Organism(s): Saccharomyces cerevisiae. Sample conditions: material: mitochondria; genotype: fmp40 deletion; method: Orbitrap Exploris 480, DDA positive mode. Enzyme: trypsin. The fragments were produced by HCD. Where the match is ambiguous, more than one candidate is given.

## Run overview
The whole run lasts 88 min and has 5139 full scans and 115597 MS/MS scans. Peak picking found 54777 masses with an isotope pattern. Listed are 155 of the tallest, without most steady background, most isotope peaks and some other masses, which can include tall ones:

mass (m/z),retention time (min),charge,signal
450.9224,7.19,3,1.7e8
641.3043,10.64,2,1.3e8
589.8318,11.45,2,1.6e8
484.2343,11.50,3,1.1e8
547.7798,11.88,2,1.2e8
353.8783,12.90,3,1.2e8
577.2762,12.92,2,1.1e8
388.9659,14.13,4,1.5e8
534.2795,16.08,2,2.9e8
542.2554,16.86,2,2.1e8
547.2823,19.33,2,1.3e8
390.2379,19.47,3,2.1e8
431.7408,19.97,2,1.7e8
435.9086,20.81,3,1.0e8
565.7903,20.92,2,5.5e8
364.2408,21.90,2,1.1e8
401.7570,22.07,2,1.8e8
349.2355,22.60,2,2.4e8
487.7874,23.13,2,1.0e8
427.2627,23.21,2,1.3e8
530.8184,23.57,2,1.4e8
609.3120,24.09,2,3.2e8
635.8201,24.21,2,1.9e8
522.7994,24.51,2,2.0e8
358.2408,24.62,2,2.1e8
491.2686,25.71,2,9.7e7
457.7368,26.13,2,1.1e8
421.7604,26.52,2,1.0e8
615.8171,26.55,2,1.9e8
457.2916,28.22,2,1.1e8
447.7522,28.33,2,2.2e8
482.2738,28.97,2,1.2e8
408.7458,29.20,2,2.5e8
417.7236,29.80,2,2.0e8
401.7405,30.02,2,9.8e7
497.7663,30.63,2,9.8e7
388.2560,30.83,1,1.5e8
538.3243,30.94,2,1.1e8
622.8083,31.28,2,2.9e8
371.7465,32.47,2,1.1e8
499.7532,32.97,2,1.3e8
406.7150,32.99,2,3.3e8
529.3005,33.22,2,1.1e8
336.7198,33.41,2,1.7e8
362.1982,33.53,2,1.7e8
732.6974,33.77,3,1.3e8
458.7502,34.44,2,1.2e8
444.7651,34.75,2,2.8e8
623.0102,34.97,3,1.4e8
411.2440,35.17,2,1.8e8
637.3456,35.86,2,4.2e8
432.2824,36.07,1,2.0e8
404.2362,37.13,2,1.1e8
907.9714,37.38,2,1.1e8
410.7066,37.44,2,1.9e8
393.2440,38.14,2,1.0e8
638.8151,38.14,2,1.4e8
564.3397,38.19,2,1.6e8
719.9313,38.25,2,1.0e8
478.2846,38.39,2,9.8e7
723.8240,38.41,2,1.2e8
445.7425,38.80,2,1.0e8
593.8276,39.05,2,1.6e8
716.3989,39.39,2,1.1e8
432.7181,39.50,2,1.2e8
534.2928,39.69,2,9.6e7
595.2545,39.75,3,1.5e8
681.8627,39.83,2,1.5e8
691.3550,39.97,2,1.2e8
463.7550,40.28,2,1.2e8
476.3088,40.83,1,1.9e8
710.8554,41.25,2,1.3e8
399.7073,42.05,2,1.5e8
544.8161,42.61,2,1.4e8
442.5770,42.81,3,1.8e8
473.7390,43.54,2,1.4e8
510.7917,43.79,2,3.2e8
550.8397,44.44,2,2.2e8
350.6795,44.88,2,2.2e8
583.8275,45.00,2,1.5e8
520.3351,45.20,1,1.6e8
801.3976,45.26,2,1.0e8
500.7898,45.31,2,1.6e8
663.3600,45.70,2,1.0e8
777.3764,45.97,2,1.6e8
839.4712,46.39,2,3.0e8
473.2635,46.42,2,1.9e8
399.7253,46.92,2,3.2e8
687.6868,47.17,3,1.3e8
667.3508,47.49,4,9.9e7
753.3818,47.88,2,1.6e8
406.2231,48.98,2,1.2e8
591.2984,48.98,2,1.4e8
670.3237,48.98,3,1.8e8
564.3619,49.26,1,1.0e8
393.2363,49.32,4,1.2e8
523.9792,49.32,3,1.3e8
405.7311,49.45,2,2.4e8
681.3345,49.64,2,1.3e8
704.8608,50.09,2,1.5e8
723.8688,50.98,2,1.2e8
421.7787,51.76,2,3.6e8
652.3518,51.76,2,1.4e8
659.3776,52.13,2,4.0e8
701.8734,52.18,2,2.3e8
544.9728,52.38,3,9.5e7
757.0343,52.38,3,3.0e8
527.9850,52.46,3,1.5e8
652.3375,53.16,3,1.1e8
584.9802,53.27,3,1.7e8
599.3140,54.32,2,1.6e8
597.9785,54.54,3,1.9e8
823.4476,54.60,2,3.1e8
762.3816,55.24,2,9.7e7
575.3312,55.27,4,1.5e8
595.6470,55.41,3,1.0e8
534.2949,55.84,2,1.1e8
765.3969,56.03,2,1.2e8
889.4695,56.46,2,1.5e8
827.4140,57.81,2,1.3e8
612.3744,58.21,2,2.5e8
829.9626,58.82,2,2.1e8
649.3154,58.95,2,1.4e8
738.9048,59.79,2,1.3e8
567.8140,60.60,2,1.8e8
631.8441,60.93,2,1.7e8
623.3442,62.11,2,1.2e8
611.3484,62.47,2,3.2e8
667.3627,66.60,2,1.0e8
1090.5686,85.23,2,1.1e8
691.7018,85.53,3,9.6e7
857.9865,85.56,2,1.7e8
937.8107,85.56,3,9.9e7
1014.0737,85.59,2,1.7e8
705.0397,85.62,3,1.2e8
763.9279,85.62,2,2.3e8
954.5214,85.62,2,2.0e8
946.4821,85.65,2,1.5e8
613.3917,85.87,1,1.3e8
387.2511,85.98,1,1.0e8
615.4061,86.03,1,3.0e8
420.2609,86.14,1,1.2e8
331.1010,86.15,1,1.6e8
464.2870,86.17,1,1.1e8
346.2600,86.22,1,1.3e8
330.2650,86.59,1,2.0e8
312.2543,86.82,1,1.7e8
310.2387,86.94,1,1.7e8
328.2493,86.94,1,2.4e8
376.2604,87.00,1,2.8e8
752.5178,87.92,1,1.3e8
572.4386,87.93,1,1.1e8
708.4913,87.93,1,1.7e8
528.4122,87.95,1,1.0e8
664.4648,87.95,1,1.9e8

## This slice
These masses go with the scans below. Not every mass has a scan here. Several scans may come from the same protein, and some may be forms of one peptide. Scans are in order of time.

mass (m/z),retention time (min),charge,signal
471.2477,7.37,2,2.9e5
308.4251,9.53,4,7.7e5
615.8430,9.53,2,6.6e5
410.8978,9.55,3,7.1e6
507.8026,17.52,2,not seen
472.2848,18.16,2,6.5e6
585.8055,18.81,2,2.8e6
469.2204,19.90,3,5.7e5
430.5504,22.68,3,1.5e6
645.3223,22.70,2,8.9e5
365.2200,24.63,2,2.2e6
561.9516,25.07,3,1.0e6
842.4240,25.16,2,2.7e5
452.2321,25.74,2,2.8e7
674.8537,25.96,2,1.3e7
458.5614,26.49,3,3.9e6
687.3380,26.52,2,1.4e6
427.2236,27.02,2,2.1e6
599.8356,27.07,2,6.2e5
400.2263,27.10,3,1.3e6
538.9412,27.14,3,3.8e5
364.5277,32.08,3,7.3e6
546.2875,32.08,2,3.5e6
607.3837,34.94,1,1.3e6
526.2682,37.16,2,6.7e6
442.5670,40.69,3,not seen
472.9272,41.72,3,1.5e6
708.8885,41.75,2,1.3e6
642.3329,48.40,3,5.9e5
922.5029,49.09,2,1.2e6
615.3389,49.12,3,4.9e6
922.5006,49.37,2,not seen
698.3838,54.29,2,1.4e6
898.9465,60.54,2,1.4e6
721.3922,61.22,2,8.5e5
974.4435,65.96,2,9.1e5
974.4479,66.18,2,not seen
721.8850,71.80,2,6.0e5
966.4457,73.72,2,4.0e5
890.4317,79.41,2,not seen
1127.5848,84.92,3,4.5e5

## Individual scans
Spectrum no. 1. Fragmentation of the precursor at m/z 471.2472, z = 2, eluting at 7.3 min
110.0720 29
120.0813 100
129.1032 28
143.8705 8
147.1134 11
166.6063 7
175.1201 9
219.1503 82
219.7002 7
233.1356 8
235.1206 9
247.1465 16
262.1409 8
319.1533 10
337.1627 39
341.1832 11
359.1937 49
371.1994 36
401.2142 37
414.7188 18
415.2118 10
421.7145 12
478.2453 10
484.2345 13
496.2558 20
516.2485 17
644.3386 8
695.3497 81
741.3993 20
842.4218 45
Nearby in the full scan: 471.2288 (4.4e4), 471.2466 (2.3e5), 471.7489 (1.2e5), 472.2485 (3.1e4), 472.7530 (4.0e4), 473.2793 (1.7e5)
Proposed sequence: VFAQHPDK
ID confidence: secure, 99%
From: ARS-binding factor 2, mitochondrial (ABF2, Q02486)
Interpreted peaks:
147.1134: y1
262.1409: y2
359.1937: y3
496.2558: y4
695.3497: y6
842.4218: y7
421.7145: y7++
247.1465: b2
129.1032: y1-H2O
341.1832: y3-H2O
478.2453: y4-H2O
219.1503: a2
235.1206: int(HP)
337.1627: int(AQH)
484.2345: int(FAQH)
110.0720: imm. H
120.0813: imm. F

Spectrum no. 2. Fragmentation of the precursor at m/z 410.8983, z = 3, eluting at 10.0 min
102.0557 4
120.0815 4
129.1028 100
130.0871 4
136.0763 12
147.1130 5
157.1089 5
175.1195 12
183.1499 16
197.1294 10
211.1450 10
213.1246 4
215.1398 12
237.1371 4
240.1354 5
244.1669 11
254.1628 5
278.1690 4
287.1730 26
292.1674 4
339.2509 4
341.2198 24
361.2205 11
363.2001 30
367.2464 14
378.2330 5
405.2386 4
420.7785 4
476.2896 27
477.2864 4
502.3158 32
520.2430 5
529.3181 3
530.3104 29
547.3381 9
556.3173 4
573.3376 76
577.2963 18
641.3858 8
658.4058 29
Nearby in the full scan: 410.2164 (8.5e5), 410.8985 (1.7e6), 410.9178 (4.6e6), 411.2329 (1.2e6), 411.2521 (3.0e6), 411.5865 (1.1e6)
Proposed sequence: KEFDEKLPPK
ID confidence: probable, 90%
From: ARS-binding factor 2, mitochondrial (ABF2, Q02486)
Interpreted peaks:
147.1130: y1
244.1669: y2
341.2198: y3
520.2430: b4
129.1028: y1-H2O
130.0871: y1-NH3
240.1354: b2-H2O
102.0557: imm. E
120.0815: imm. F
Likely interfering peptide: RPIYKPLTSR (3+), giving y1 175.1195, b2 254.1628, y3 363.2001, b3 367.2464, b4 530.3104, y5 573.3376, b5 658.4058

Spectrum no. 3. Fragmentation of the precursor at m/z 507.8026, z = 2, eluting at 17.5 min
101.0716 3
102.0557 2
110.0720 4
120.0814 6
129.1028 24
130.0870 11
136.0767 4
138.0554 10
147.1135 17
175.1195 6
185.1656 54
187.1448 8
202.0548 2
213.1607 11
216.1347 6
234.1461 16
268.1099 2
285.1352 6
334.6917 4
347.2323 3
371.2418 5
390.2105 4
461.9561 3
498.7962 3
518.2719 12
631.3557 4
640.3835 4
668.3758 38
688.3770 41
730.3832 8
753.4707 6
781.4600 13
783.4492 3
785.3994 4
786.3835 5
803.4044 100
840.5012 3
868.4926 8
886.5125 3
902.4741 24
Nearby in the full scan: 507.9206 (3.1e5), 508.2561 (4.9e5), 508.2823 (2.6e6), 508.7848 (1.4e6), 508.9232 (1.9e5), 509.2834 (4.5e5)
Proposed sequence: TLRPAEISK
ID confidence: secure, 99%
From: ARS-binding factor 2, mitochondrial (ABF2, Q02486)
Interpreted peaks:
147.1135: y1
234.1461: y2
347.2323: y3
371.2418: b3
668.3758: b6
334.6917: b6++
781.4600: b7
868.4926: b8
129.1028: y1-H2O
130.0870: y1-NH3
216.1347: y2-H2O
187.1448: a2
640.3835: a6
753.4707: a7
840.5012: a8
498.7962: parent-H2O++
102.0557: imm. E

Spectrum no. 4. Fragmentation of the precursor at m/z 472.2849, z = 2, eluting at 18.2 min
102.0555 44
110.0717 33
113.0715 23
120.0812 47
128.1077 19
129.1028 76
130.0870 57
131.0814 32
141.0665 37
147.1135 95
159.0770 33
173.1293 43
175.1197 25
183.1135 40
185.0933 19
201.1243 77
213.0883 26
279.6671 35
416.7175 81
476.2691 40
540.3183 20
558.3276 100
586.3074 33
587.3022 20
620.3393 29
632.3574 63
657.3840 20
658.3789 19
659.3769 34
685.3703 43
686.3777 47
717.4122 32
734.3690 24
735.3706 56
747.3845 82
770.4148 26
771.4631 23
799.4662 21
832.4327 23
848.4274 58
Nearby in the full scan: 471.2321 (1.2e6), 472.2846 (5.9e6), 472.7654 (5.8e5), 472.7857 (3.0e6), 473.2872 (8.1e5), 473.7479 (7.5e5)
Proposed sequence: unassigned

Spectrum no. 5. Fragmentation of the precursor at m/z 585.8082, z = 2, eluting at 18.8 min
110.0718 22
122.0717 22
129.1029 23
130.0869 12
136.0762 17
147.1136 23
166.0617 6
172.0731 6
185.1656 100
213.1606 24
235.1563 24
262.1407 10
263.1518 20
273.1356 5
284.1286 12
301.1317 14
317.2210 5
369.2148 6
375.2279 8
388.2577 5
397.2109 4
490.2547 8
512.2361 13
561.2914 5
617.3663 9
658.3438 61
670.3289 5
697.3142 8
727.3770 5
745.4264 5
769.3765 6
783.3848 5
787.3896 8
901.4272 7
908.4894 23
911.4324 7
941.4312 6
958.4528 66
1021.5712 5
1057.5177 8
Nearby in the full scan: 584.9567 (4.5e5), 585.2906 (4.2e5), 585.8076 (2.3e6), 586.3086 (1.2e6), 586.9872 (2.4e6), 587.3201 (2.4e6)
Proposed sequence: LVGNEPADIDK
ID confidence: secure, 99%
From: Putative redox protein FMP46, mitochondrial (FMP46, P36141)
Interpreted peaks:
147.1136: y1
262.1407: y2
375.2279: y3
490.2547: y4
561.2914: y5
658.3438: y6
787.3896: y7
901.4272: y8
958.4528: y9
1057.5177: y10
213.1606: b2
129.1029: y1-H2O
130.0869: y1-NH3
769.3765: y7-H2O
941.4312: y9-NH3
185.1656: a2
172.0731: int(GN)
397.2109: int(PADI)
512.2361: int(PADID)

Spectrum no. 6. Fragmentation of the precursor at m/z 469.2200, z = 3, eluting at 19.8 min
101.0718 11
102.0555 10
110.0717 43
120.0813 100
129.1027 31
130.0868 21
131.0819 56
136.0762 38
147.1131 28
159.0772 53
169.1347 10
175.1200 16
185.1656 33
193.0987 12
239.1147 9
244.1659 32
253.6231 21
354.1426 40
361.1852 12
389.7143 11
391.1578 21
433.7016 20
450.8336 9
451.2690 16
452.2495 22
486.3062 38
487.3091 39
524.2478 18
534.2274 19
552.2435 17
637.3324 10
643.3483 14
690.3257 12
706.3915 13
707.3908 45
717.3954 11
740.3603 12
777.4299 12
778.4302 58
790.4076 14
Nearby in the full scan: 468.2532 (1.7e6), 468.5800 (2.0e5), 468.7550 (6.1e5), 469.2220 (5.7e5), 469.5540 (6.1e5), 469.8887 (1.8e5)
Proposed sequence: HTDPTFGM(+15.99)DLQK
ID confidence: probable, 90%
From: Putative redox protein FMP46, mitochondrial (FMP46, P36141)
Interpreted peaks:
147.1131: y1
239.1147: b2
354.1426: b3
552.2435: b5
129.1027: y1-H2O
130.0868: y1-NH3
690.3257: y6-NH3
790.4076: y7-CH4SO
534.2274: b5-H2O
524.2478: a5
101.0718: imm. Q
110.0717: imm. H
120.0813: imm. F

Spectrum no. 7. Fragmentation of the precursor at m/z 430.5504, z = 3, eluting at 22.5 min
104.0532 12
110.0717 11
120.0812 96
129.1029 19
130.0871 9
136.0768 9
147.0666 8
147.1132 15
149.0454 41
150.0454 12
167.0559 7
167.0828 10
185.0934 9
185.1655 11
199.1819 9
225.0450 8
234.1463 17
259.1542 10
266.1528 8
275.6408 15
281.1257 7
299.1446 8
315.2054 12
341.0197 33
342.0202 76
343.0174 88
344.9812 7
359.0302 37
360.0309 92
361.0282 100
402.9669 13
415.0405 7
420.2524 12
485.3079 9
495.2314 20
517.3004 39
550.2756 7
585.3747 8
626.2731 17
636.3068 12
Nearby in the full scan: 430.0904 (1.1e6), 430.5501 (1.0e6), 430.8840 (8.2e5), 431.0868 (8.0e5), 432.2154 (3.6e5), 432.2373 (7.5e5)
Proposed sequence: ATHANMFPSVSK
ID confidence: secure, 99%
From: Homocitrate dehydratase, mitochondrial (ACO2, P39533)
Interpreted peaks:
147.1132: y1
234.1463: y2
420.2524: y4
517.3004: y5
259.1542: y5++
495.2314: b5
626.2731: b6
129.1029: y1-H2O
130.0871: y1-NH3
315.2054: y3-H2O
550.2756: y10-H2O++
104.0532: imm. M
110.0717: imm. H
120.0812: imm. F

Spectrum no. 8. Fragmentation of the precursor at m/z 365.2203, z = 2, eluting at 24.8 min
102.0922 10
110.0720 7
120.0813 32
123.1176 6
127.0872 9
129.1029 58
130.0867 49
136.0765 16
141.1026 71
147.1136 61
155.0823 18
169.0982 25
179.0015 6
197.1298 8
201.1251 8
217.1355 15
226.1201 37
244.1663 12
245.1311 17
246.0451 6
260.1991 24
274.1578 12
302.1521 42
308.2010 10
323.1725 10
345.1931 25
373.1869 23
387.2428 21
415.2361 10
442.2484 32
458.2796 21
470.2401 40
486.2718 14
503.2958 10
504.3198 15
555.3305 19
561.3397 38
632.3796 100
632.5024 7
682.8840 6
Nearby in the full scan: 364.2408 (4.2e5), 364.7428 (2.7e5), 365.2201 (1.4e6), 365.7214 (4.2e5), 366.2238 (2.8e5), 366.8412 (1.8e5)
Proposed sequence: PAGPFIK
ID confidence: secure, 99%
From: ARS-binding factor 2, mitochondrial (ABF2, Q02486)
Interpreted peaks:
147.1136: y1
260.1991: y2
504.3198: y4
561.3397: y5
632.3796: y6
169.0982: b2
226.1201: b3
323.1725: b4
470.2401: b5
129.1029: y1-H2O
130.0867: y1-NH3
141.1026: a2
442.2484: a5
127.0872: int(GP-CO)
155.0823: int(GP)
217.1355: int(PF-CO)
245.1311: int(PF)
302.1521: int(GPF)
373.1869: int(AGPF)
415.2361: int(GPFI)
120.0813: imm. F

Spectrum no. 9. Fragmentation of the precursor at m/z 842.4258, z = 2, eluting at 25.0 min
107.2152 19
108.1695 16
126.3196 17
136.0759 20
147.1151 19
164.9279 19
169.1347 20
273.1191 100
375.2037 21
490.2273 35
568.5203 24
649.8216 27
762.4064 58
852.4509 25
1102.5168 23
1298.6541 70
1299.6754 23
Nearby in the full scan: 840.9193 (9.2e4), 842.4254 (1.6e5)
Proposed sequence: TGNLPVYSAYKN(+0.98)GGNK
ID confidence: probable, 85%
Alternatives: TGNLPVYSAYKNGGN(+0.98)K, outside chance, 5%
Positional isomers that this scan does not fully resolve.
From: Large ribosomal subunit protein mL49 (IMG2, P25642)
Interpreted peaks, assuming the first:
147.1151: y1
375.2037: y4
490.2273: y5
1102.5168: y10
1298.6541: y12
649.8216: y12++
273.1191: b3
136.0759: imm. Y

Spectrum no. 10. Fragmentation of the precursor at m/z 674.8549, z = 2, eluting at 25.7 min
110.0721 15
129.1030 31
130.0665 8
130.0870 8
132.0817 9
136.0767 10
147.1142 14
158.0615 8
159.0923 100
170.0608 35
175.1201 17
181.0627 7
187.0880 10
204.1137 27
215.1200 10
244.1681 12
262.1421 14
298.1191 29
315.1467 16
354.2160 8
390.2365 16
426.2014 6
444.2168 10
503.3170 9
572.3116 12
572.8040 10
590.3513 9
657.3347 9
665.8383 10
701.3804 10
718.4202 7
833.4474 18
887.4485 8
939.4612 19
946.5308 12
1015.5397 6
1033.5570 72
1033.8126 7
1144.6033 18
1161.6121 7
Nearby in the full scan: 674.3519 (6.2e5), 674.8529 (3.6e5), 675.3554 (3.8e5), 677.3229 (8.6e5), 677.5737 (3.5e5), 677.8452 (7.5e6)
Proposed sequence: WQSLDQSIKDK at M+1
ID confidence: secure, 99%
From: ARS-binding factor 2, mitochondrial (ABF2, Q02486)
Interpreted peaks:
147.1142: y1
262.1421: y2
390.2365: y3
503.3170: y4
590.3513: y5
718.4202: y6
833.4474: y7
946.5308: y8
1033.5570: y9
1161.6121: y10
315.1467: b2
129.1030: y1-H2O
130.0870: y1-NH3
701.3804: y6-NH3
1015.5397: y9-H2O
1144.6033: y10-NH3
572.3116: y10-H2O++
572.8040: y10-NH3++
298.1191: b2-NH3
665.8383: parent-NH3++
159.0923: imm. W

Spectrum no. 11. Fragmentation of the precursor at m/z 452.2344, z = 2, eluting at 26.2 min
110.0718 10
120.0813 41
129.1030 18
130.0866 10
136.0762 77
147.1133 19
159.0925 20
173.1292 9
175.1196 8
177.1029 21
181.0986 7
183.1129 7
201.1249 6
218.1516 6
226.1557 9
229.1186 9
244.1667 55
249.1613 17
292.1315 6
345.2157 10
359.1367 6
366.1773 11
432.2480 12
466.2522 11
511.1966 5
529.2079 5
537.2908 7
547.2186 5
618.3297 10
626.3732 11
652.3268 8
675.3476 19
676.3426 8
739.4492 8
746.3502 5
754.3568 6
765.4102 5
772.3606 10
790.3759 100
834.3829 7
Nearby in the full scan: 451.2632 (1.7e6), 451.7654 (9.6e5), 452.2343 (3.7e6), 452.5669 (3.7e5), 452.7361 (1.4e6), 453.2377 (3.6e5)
Proposed sequence: LN(+0.98)GWSTPK
ID confidence: secure, 99%
From: Homocitrate dehydratase, mitochondrial (ACO2, P39533)
Interpreted peaks:
147.1133: y1
244.1667: y2
345.2157: y3
432.2480: y4
618.3297: y5
675.3476: y6
790.3759: y7
229.1186: b2
129.1030: y1-H2O
130.0866: y1-NH3
226.1557: y2-H2O
772.3606: y7-H2O
201.1249: a2
359.1367: int(N(+0.98)GW)
159.0925: imm. W

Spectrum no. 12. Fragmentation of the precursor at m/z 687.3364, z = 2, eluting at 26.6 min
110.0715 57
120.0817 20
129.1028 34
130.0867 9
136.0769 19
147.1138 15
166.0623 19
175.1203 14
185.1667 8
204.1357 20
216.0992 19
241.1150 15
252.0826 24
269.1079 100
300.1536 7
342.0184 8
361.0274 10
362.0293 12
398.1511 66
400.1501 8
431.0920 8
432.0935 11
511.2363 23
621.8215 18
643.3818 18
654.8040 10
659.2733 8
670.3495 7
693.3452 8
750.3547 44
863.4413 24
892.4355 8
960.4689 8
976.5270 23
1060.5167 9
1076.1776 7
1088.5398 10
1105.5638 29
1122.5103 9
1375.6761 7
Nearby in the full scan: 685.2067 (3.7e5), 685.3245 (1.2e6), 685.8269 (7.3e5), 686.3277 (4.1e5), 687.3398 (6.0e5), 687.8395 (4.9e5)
Proposed sequence: MHELIGNNNFGK
ID confidence: secure, 99%
From: Large ribosomal subunit protein mL49 (IMG2, P25642)
Interpreted peaks:
147.1138: y1
204.1357: y2
750.3547: y7
863.4413: y8
976.5270: y9
1105.5638: y10
621.8215: y11++
269.1079: b2
398.1511: b3
511.2363: b4
129.1028: y1-H2O
130.0867: y1-NH3
1088.5398: y10-NH3
241.1150: a2
110.0715: imm. H
120.0817: imm. F

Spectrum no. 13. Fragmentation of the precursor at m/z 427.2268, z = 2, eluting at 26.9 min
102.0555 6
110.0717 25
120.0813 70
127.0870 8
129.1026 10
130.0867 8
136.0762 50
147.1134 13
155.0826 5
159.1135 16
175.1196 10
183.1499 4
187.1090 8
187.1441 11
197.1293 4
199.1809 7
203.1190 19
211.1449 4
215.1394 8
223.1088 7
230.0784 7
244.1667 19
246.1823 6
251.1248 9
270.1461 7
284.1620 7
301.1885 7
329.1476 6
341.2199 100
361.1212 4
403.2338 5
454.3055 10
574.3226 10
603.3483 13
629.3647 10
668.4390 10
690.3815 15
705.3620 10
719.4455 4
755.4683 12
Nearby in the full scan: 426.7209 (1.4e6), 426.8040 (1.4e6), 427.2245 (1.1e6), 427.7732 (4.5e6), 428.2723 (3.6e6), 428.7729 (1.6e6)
Proposed sequence: YSSLLDR
ID confidence: probable, 95%
From: Protein MSS18 (MSS18, P08593)
Interpreted peaks:
175.1196: y1
403.2338: y3
603.3483: y5
690.3815: y6
223.1088: a2
136.0762: imm. Y

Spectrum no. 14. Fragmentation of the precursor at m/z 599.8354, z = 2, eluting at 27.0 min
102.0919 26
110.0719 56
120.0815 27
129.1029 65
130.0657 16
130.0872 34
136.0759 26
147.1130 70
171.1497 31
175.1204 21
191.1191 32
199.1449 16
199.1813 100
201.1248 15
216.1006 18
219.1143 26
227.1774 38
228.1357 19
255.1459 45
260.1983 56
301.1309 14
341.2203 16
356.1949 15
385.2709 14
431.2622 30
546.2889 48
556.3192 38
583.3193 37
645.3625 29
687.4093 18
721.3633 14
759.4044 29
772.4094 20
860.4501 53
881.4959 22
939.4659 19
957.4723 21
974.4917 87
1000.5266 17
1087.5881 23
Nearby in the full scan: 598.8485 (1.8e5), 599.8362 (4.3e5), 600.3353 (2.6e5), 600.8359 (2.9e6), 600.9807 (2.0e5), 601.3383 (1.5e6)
Proposed sequence: AFVGHAIAGDIK
ID confidence: probable, 90%
From: Uncharacterized protein YDR514C (YDR514C, Q04408)
Interpreted peaks:
147.1130: y1
260.1983: y2
687.4093: y7
881.4959: y9
219.1143: b2
939.4659: b10
129.1029: y1-H2O
130.0872: y1-NH3
191.1191: a2
110.0719: imm. H
120.0815: imm. F

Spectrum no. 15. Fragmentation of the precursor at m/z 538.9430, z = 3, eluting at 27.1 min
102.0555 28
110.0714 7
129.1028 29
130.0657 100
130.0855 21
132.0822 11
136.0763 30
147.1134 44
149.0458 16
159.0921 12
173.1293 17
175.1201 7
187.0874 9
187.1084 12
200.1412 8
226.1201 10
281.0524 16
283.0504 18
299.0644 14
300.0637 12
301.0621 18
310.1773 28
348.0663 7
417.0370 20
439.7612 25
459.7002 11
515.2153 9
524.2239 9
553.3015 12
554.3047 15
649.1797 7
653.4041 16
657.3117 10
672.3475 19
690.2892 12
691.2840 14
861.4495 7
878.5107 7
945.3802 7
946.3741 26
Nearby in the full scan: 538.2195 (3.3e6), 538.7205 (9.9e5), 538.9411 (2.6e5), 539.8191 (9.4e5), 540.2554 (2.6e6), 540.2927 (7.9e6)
Proposed sequence: GDVSHRFDVEIANR
ID confidence: uncertain, 60%
From: Putative redox protein FMP46, mitochondrial (FMP46, P36141), if the peptide is right
Interpreted peaks:
175.1201: y1
672.3475: y11++
102.0555: imm. E
110.0714: imm. H

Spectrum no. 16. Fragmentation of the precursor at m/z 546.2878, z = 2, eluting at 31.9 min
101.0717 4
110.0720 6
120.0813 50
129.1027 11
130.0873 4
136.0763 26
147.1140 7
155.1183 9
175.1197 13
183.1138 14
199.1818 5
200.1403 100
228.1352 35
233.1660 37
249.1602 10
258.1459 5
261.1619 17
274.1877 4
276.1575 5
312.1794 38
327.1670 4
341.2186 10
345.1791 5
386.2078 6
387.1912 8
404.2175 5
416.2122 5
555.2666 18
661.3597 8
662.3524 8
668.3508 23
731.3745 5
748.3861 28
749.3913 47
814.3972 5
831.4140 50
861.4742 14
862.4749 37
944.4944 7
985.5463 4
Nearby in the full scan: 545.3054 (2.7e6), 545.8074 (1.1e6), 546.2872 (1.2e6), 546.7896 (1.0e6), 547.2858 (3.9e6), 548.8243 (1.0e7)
Proposed sequence: FLYLQDHR
ID confidence: secure, 99%
From: ARS-binding factor 2, mitochondrial (ABF2, Q02486)
Interpreted peaks:
175.1197: y1
312.1794: y2
555.2666: y4
668.3508: y5
831.4140: y6
416.2122: y6++
944.4944: y7
261.1619: b2
233.1660: a2
101.0717: imm. Q
110.0720: imm. H
120.0813: imm. F
136.0763: imm. Y

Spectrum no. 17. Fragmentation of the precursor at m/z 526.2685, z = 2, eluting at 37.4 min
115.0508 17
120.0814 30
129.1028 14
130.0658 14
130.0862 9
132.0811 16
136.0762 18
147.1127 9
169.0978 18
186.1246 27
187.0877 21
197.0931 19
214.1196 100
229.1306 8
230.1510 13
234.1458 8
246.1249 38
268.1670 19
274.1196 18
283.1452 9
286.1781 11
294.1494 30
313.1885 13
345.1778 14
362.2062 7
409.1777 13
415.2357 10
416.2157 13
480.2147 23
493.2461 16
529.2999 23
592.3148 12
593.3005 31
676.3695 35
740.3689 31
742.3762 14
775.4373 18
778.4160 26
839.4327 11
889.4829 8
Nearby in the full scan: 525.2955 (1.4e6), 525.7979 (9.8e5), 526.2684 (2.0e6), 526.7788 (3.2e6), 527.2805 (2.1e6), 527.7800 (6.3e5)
Proposed sequence: SWSVVMQSK
ID confidence: secure, 99%
From: Large ribosomal subunit protein mL49 (IMG2, P25642)
Interpreted peaks:
147.1127: y1
234.1458: y2
362.2062: y3
493.2461: y4
592.3148: y5
778.4160: y7
274.1196: b2
129.1028: y1-H2O
130.0862: y1-NH3
345.1778: y3-NH3
246.1249: a2
268.1670: int(SVV-H2O)
286.1781: int(SVV)

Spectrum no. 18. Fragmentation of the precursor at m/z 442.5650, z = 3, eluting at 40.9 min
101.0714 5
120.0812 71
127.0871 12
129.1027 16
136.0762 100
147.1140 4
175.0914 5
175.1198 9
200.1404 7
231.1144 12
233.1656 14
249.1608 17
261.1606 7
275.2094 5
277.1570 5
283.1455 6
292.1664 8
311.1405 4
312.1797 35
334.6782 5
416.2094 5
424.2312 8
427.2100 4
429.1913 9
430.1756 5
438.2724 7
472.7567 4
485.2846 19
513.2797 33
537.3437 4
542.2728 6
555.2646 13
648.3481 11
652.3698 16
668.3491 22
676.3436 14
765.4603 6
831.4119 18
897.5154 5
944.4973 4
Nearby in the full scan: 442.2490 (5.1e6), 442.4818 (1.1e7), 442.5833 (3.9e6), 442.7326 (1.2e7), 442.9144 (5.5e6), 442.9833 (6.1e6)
Against scan 16, the neutral mass is about 234.11 Da heavier. Recurring here: that scan's y1, y2, y4, y5, y6, y6++ and y7.
Proposed sequence: AYFLYLQDHR
ID confidence: probable, 90%
From: ARS-binding factor 2, mitochondrial (ABF2, Q02486)
Interpreted peaks:
175.1198: y1
312.1797: y2
427.2100: y3
555.2646: y4
668.3491: y5
334.6782: y5++
831.4119: y6
416.2094: y6++
944.4973: y7
472.7567: y7++
233.1656: int(FL-CO)
249.1608: int(LY-CO)
261.1606: int(FL)
277.1570: int(LY)
283.1455: int(YF-CO)
311.1405: int(YF)
101.0714: imm. Q
120.0812: imm. F
136.0762: imm. Y

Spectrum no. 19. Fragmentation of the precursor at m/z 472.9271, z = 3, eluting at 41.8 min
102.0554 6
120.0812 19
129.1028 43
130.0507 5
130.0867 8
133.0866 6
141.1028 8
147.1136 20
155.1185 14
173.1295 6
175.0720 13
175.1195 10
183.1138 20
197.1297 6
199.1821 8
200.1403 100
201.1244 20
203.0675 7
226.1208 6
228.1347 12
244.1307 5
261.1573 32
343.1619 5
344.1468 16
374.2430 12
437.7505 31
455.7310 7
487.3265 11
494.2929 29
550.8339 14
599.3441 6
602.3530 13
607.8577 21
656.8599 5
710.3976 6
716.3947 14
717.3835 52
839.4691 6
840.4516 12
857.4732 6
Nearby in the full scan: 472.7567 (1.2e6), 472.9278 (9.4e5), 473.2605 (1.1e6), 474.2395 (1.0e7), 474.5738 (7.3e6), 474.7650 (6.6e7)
Proposed sequence: DSNLLFAERPVR
ID confidence: probable, 90%
From: Protein MSS18 (MSS18, P08593)
Interpreted peaks:
175.1195: y1
437.7505: y7++
494.2929: y8++
550.8339: y9++
607.8577: y10++
203.0675: b2
710.3976: y6-NH3
857.4732: y7-NH3
599.3441: y10-NH3++
175.0720: a2
374.2430: int(LLF)
102.0554: imm. E
120.0812: imm. F

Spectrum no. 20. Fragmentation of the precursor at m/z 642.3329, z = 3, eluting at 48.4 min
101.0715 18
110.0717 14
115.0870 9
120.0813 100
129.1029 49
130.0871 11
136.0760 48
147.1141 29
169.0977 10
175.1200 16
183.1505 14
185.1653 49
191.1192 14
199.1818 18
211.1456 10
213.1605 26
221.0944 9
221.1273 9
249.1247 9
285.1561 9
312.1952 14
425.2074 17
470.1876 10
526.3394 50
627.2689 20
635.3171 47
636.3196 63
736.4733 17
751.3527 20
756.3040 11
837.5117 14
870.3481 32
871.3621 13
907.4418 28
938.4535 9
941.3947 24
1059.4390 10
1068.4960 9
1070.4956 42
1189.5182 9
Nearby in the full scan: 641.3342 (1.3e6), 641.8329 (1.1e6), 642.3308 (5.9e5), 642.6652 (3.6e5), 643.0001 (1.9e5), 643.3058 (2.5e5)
Proposed sequence: KQGVLPLTFANESDYDK
ID confidence: secure, 99%
From: Homocitrate dehydratase, mitochondrial (ACO2, P39533)
Interpreted peaks:
147.1141: y1
425.2074: y3
627.2689: y5
756.3040: y6
870.3481: y7
941.3947: y8
1189.5182: y10
526.3394: b5
312.1952: b6++
736.4733: b7
837.5117: b8
129.1029: y1-H2O
130.0871: y1-NH3
636.3196: parent-H2O+++
183.1505: int(LP-CO)
185.1653: int(VL-CO)
211.1456: int(LP)
213.1605: int(VL)
249.1247: int(TF)
285.1561: int(QGV)
101.0715: imm. Q
120.0813: imm. F
136.0760: imm. Y

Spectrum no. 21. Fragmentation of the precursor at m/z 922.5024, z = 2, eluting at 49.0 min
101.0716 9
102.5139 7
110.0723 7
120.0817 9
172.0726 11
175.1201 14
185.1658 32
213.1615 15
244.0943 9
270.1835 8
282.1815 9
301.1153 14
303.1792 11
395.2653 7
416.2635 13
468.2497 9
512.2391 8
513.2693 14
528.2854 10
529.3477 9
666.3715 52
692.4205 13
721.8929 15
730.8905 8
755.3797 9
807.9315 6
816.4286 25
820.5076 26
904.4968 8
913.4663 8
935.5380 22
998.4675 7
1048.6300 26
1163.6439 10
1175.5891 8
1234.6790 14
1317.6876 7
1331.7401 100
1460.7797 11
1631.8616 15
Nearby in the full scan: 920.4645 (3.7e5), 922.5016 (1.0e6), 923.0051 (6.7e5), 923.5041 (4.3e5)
Against scan 5, this peptide measures about 673.39 Da heavier. Shared peaks include scan 5's b2. Moved by the same mass: that scan's y1 to 820.5076 (y6 here), y2 to 935.5380 (y7 here), y3 to 1048.6300 (y8 here), y4 to 1163.6439 (y9 here), y5 to 1234.6790 (y10 here).
Proposed sequence: LVGNEPADIDKYIIQR
ID confidence: secure, 99%
From: Putative redox protein FMP46, mitochondrial (FMP46, P36141)
Interpreted peaks:
175.1201: y1
303.1792: y2
416.2635: y3
529.3477: y4
692.4205: y5
820.5076: y6
935.5380: y7
1048.6300: y8
1163.6439: y9
1234.6790: y10
1331.7401: y11
666.3715: y11++
1460.7797: y12
730.8905: y12++
1631.8616: y14
816.4286: y14++
213.1615: b2
270.1835: b3
513.2693: b5
721.8929: y12-H2O++
185.1658: a2
172.0726: int(GN)
244.0943: int(NE)
301.1153: int(GNE)
512.2391: int(PADID)
101.0716: imm. Q

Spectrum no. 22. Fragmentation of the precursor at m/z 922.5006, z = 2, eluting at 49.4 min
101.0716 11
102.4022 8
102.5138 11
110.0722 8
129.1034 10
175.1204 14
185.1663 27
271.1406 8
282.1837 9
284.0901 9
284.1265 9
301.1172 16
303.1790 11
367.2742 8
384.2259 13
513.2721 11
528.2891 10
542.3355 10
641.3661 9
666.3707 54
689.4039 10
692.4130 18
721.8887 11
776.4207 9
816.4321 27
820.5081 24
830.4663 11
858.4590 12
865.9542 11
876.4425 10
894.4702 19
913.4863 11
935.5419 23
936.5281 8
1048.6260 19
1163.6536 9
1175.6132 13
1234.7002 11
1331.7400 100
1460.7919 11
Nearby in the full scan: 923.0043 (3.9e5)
The same precursor as scan 21 and at about the same time. The peaks in common include that scan's y7, y8, y9, y10, y11, y11++, y12 and y14++.
Proposed sequence: LVGNEPADIDKYIIQR
ID confidence: secure, 99%
From: Putative redox protein FMP46, mitochondrial (FMP46, P36141)
Interpreted peaks:
175.1204: y1
303.1790: y2
692.4130: y5
820.5081: y6
935.5419: y7
1048.6260: y8
1163.6536: y9
1234.7002: y10
1331.7400: y11
666.3707: y11++
1460.7919: y12
816.4321: y14++
865.9542: y15++
384.2259: b4
513.2721: b5
721.8887: y12-H2O++
185.1663: a2
913.4863: parent-H2O++
271.1406: int(VGN)
284.1265: int(PAD)
301.1172: int(GNE)
101.0716: imm. Q

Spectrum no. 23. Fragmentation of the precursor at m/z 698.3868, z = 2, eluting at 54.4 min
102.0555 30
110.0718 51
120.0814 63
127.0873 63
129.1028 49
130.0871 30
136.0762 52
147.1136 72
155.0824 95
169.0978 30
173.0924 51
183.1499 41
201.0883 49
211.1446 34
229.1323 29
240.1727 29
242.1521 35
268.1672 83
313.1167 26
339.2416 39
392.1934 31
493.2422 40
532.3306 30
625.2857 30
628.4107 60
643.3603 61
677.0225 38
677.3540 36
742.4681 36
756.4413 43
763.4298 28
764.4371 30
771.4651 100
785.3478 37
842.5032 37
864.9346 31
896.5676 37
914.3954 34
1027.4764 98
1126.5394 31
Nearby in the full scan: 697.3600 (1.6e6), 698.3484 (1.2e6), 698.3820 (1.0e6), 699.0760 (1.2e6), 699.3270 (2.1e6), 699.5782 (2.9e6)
Proposed sequence: (-17.03)-QITNNAPLTLAEK
ID confidence: probable, 90%
From: Homocitrate dehydratase, mitochondrial (ACO2, P39533)
Interpreted peaks:
147.1136: y1
771.4651: y7
842.5032: y8
625.2857: b6
129.1028: y1-H2O
130.0871: y1-NH3
102.0555: imm. E

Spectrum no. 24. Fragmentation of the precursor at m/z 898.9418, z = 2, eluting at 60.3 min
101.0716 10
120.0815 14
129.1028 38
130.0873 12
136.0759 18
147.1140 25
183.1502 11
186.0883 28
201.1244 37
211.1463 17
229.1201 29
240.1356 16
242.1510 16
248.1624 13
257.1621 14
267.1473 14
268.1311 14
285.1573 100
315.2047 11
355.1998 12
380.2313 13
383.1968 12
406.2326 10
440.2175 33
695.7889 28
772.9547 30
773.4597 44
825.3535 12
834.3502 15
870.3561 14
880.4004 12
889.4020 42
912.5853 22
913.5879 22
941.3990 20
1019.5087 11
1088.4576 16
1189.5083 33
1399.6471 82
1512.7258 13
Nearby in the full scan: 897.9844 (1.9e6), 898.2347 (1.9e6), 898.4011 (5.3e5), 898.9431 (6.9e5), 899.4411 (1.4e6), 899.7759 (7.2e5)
Relative to scan 20, the neutral mass is about 128.11 Da lighter. Shared peaks include scan 20's y1, y7, y8 and y10.
Proposed sequence: QGVLPLTFANESDYDK
ID confidence: secure, 99%
From: Homocitrate dehydratase, mitochondrial (ACO2, P39533)
Interpreted peaks:
147.1140: y1
870.3561: y7
941.3990: y8
1088.4576: y9
1189.5083: y10
1399.6471: y12
1512.7258: y13
186.0883: b2
285.1573: b3
129.1028: y1-H2O
130.0873: y1-NH3
267.1473: b3-H2O
268.1311: b3-NH3
380.2313: b4-H2O
101.0716: a1
257.1621: a3
183.1502: int(LP-CO)
211.1463: int(LP)
120.0815: imm. F
136.0759: imm. Y

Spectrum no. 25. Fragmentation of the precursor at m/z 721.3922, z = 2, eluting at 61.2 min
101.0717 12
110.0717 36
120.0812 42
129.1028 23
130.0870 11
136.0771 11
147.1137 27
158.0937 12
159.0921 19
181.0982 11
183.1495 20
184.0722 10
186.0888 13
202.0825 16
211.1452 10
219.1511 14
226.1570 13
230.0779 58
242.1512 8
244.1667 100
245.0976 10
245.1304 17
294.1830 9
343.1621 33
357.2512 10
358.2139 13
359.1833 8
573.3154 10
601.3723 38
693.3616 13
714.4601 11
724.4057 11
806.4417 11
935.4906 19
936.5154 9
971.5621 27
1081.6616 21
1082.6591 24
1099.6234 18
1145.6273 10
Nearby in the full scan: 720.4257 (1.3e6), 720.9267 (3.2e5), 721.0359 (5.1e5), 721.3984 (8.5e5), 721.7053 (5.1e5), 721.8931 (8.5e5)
Proposed sequence: NDLQEQLPFIPK
ID confidence: secure, 99%
From: Large ribosomal subunit protein mL49 (IMG2, P25642)
Interpreted peaks:
147.1137: y1
244.1667: y2
357.2512: y3
601.3723: y5
714.4601: y6
971.5621: y8
1099.6234: y9
230.0779: b2
343.1621: b3
129.1028: y1-H2O
130.0870: y1-NH3
226.1570: y2-H2O
202.0825: a2
183.1495: int(LP-CO)
211.1452: int(LP)
242.1512: int(LQ)
245.1304: int(PF)
358.2139: int(LPF)
101.0717: imm. Q
120.0812: imm. F

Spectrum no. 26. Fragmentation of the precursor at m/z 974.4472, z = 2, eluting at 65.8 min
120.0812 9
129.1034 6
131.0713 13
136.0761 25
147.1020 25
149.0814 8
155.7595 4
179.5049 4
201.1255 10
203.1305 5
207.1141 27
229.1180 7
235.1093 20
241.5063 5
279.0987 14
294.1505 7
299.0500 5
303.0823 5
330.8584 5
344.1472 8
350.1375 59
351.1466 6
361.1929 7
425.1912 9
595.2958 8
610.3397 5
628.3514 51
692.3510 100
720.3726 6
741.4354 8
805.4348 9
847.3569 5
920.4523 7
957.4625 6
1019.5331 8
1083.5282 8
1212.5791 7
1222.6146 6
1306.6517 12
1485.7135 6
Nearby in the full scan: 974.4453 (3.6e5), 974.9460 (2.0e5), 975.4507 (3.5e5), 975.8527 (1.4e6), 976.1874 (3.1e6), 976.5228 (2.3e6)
Proposed sequence: AYDLDGTEYDIPGLMM(+15.99)K
ID confidence: probable, 95%
Alternatives: AYDLDGTEYDIPGLM(+15.99)MK, outside chance, 5%
Positional isomers that this scan does not fully resolve.
From: Homocitrate dehydratase, mitochondrial (ACO2, P39533)
Interpreted peaks, assuming the first:
294.1505: y2
425.1912: y3
595.2958: y5
692.3510: y6
805.4348: y7
1083.5282: y9
1212.5791: y10
235.1093: b2
350.1375: b3
129.1034: y1-H2O
361.1929: y3-CH4SO
628.3514: y6-CH4SO
741.4354: y7-CH4SO
1019.5331: y9-CH4SO
847.3569: b8-H2O
207.1141: a2
201.1255: int(DL-CO)
229.1180: int(DL)
279.0987: int(YD)
344.1472: int(DLD)
136.0761: imm. Y

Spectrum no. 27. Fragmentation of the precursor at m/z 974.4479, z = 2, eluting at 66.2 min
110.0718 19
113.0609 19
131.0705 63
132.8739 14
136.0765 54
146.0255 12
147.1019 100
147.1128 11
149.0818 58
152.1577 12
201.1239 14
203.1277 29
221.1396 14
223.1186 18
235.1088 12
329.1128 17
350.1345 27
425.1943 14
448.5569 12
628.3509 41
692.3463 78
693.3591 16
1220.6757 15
Proposed sequence: AYDLDGTEYDIPGLMM(+15.99)K
ID confidence: uncertain, 50%
Alternatives: AYDLDGTEYDIPGLM(+15.99)MK, uncertain, 40%
Positional isomers that this scan does not fully resolve.
From: Homocitrate dehydratase, mitochondrial (ACO2, P39533)
Interpreted peaks, assuming the first:
147.1128: y1
692.3463: y6
235.1088: b2
350.1345: b3
628.3509: y6-CH4SO
136.0765: imm. Y

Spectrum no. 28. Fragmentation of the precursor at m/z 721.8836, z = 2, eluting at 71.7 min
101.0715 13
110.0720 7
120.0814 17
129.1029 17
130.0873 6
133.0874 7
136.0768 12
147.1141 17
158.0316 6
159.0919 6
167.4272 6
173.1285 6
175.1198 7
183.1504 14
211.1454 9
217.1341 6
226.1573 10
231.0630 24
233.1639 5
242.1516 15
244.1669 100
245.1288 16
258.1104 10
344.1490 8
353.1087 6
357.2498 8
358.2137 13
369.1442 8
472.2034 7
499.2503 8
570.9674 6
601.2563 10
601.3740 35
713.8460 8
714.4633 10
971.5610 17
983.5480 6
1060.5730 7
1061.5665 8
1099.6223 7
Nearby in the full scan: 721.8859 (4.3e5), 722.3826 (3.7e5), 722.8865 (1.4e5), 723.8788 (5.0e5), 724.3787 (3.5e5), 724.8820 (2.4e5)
Relative to scan 25, this peptide measures about 0.98 Da heavier. The peaks in common include scan 25's y1, y2, y3, y5, y6, y8 and y9. Moved by the same mass: that scan's b2 to 231.0630, b3 to 344.1490.
Proposed sequence: N(+0.98)DLQEQLPFIPK
ID confidence: secure, 98%
From: Large ribosomal subunit protein mL49 (IMG2, P25642)
Interpreted peaks:
147.1141: y1
244.1669: y2
357.2498: y3
601.3740: y5
714.4633: y6
971.5610: y8
1099.6223: y9
231.0630: b2
344.1490: b3
472.2034: b4
601.2563: b5
129.1029: y1-H2O
130.0873: y1-NH3
226.1573: y2-H2O
183.1504: int(LP-CO)
211.1454: int(LP)
217.1341: int(PF-CO)
242.1516: int(LQ)
245.1288: int(PF)
258.1104: int(QE)
358.2137: int(LPF)
101.0715: imm. Q
120.0814: imm. F

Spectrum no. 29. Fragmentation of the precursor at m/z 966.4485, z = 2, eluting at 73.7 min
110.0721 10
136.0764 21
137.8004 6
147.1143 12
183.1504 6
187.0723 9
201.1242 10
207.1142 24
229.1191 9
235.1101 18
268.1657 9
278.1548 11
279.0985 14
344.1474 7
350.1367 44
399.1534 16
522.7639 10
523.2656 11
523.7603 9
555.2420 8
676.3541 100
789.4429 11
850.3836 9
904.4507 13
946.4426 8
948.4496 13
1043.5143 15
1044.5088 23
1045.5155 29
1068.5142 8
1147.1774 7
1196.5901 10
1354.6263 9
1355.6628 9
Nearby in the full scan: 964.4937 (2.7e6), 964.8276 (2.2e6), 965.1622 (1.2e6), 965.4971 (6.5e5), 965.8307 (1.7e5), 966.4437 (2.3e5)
Relative to scan 26, the neutral mass is about 16.00 Da lighter. Recurring here: that scan's b2 and b3. Shifted by that mass: scan 26's y2 to 278.1548, y6 to 676.3541, y7 to 789.4429, y10 to 1196.5901.
Proposed sequence: AYDLDGTEYDIPGLMMK
ID confidence: secure, 99%
From: Homocitrate dehydratase, mitochondrial (ACO2, P39533)
Interpreted peaks:
147.1143: y1
278.1548: y2
676.3541: y6
789.4429: y7
904.4507: y8
1196.5901: y10
1354.6263: y12
235.1101: b2
350.1367: b3
207.1142: a2
201.1242: int(DL-CO)
229.1191: int(DL)
268.1657: int(IPG)
279.0985: int(YD)
344.1474: int(DLD)
136.0764: imm. Y

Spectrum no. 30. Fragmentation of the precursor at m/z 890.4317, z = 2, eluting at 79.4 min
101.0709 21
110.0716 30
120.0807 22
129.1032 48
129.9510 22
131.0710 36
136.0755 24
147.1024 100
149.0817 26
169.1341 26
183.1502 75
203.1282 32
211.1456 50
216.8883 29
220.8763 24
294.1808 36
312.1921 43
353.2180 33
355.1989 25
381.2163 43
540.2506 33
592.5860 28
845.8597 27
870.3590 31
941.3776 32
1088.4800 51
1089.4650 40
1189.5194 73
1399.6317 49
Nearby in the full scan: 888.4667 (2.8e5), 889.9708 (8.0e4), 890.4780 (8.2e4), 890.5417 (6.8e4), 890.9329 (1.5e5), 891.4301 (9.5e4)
Against scan 24, the neutral mass is about 17.02 Da lighter. The peaks in common include that scan's y7, y8, y9, y10 and y12.
Proposed sequence: (-17.03)-QGVLPLTFANESDYDK
ID confidence: probable, 90%
From: Homocitrate dehydratase, mitochondrial (ACO2, P39533)
Interpreted peaks:
870.3590: y7
941.3776: y8
1088.4800: y9
1189.5194: y10
1399.6317: y12
381.2163: b4
129.1032: y1-H2O
294.1808: int(PLT-H2O)
312.1921: int(PLT)
101.0709: imm. Q
120.0807: imm. F
136.0755: imm. Y

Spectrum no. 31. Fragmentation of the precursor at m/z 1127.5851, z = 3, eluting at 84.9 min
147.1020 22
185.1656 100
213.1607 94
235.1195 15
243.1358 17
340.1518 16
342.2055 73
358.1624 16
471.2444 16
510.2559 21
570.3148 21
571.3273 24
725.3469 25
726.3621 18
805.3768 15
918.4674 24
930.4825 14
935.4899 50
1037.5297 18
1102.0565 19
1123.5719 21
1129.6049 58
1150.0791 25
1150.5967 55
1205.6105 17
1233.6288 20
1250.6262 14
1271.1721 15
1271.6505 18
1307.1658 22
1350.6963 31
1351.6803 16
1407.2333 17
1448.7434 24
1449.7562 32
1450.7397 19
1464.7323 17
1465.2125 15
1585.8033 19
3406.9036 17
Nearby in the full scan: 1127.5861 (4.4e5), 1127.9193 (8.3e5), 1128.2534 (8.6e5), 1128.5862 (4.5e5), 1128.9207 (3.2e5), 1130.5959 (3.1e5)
Proposed sequence: VIEIDLSAIEPHVNGPFTPDLSTPISQYAEK
ID confidence: probable, 90%
From: Homocitrate dehydratase, mitochondrial (ACO2, P39533)
Interpreted peaks:
510.2559: y4
725.3469: y6
935.4899: y8
1123.5719: y10
1351.6803: y12
1448.7434: y13
213.1607: b2
342.2055: b3
570.3148: b5
1129.6049: b21++
918.4674: y8-NH3
1205.6105: y22-NH3++
185.1656: a2
235.1195: int(PH)
243.1358: int(IE)
340.1518: int(EID-H2O)
358.1624: int(EID)
471.2444: int(IEID)
1449.7562: y13 isotope

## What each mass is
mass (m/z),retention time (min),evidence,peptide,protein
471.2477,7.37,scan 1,VFAQHPDK,ABF2
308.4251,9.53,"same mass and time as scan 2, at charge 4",KEFDEKLPPK,ABF2
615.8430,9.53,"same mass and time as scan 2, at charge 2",KEFDEKLPPK,ABF2
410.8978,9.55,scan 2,KEFDEKLPPK,ABF2
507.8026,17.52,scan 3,TLRPAEISK,ABF2
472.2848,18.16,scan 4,not assigned,-
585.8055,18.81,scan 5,LVGNEPADIDK,FMP46
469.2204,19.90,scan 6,HTDPTFGM(+15.99)DLQK,FMP46
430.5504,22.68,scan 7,ATHANMFPSVSK,ACO2
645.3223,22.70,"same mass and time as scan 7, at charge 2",ATHANMFPSVSK,ACO2
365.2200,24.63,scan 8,PAGPFIK,ABF2
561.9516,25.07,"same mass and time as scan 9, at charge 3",TGNLPVYSAYKN(+0.98)GGNK (site uncertain),IMG2
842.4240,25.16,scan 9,TGNLPVYSAYKN(+0.98)GGNK (site uncertain),IMG2
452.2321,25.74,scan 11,LN(+0.98)GWSTPK,ACO2
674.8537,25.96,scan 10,WQSLDQSIKDK at M+1,ABF2
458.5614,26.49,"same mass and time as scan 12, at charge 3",MHELIGNNNFGK,IMG2
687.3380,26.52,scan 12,MHELIGNNNFGK,IMG2
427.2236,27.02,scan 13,YSSLLDR,MSS18
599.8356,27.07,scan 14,AFVGHAIAGDIK,YDR514C
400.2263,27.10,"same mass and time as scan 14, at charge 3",AFVGHAIAGDIK,YDR514C
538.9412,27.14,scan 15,GDVSHRFDVEIANR (uncertain),"FMP46, if the peptide is right"
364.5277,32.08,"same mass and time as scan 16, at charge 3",FLYLQDHR,ABF2
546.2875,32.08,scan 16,FLYLQDHR,ABF2
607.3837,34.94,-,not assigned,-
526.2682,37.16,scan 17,SWSVVMQSK,IMG2
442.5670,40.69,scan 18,AYFLYLQDHR,ABF2
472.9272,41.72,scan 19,DSNLLFAERPVR,MSS18
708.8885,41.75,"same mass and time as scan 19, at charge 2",DSNLLFAERPVR,MSS18
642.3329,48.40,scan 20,KQGVLPLTFANESDYDK,ACO2
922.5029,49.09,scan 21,LVGNEPADIDKYIIQR,FMP46
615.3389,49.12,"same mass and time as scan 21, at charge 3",LVGNEPADIDKYIIQR,FMP46
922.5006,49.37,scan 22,LVGNEPADIDKYIIQR,FMP46
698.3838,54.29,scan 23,(-17.03)-QITNNAPLTLAEK,ACO2
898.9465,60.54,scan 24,QGVLPLTFANESDYDK,ACO2
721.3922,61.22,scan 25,NDLQEQLPFIPK,IMG2
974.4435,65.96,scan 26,AYDLDGTEYDIPGLMM(+15.99)K (site uncertain),ACO2
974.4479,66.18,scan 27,AYDLDGTEYDIPGLMM(+15.99)K (site uncertain),ACO2
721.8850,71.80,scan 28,N(+0.98)DLQEQLPFIPK,IMG2
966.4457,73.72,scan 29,AYDLDGTEYDIPGLMMK,ACO2
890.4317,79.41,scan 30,(-17.03)-QGVLPLTFANESDYDK,ACO2
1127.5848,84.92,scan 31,VIEIDLSAIEPHVNGPFTPDLSTPISQYAEK,ACO2

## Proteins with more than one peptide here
- Scans 1, 2, 3, 8, 10, 16 and 18: 7 peptides of ARS-binding factor 2, mitochondrial (ABF2, Q02486). These scans cover residues 49-58, 67-75, 108-117, 119-125, 134-141 and 154-164 of its 183 residues.
- Scans 5, 6, 21 and 22: 3 peptides of Putative redox protein FMP46, mitochondrial (FMP46, P36141). These scans cover residues 85-96 and 117-132 of its 133 residues. Scan 15 may belong here too.
- Scans 7, 11, 20, 23, 24, 26, 27, 29, 30 and 31: 7 peptides of Homocitrate dehydratase, mitochondrial (ACO2, P39533). These scans cover residues 15-26, 47-59, 235-242, 337-367, 635-651 and 703-719 of its 789 residues.
- Scans 9, 12, 17, 25 and 28: 4 peptides of Large ribosomal subunit protein mL49 (IMG2, P25642). These scans cover residues 52-63, 73-88, 105-116 and 118-126 of its 146 residues.
- Scans 13 and 19: 2 peptides of Protein MSS18 (MSS18, P08593). These scans cover residues 121-127 and 145-156 of its 268 residues.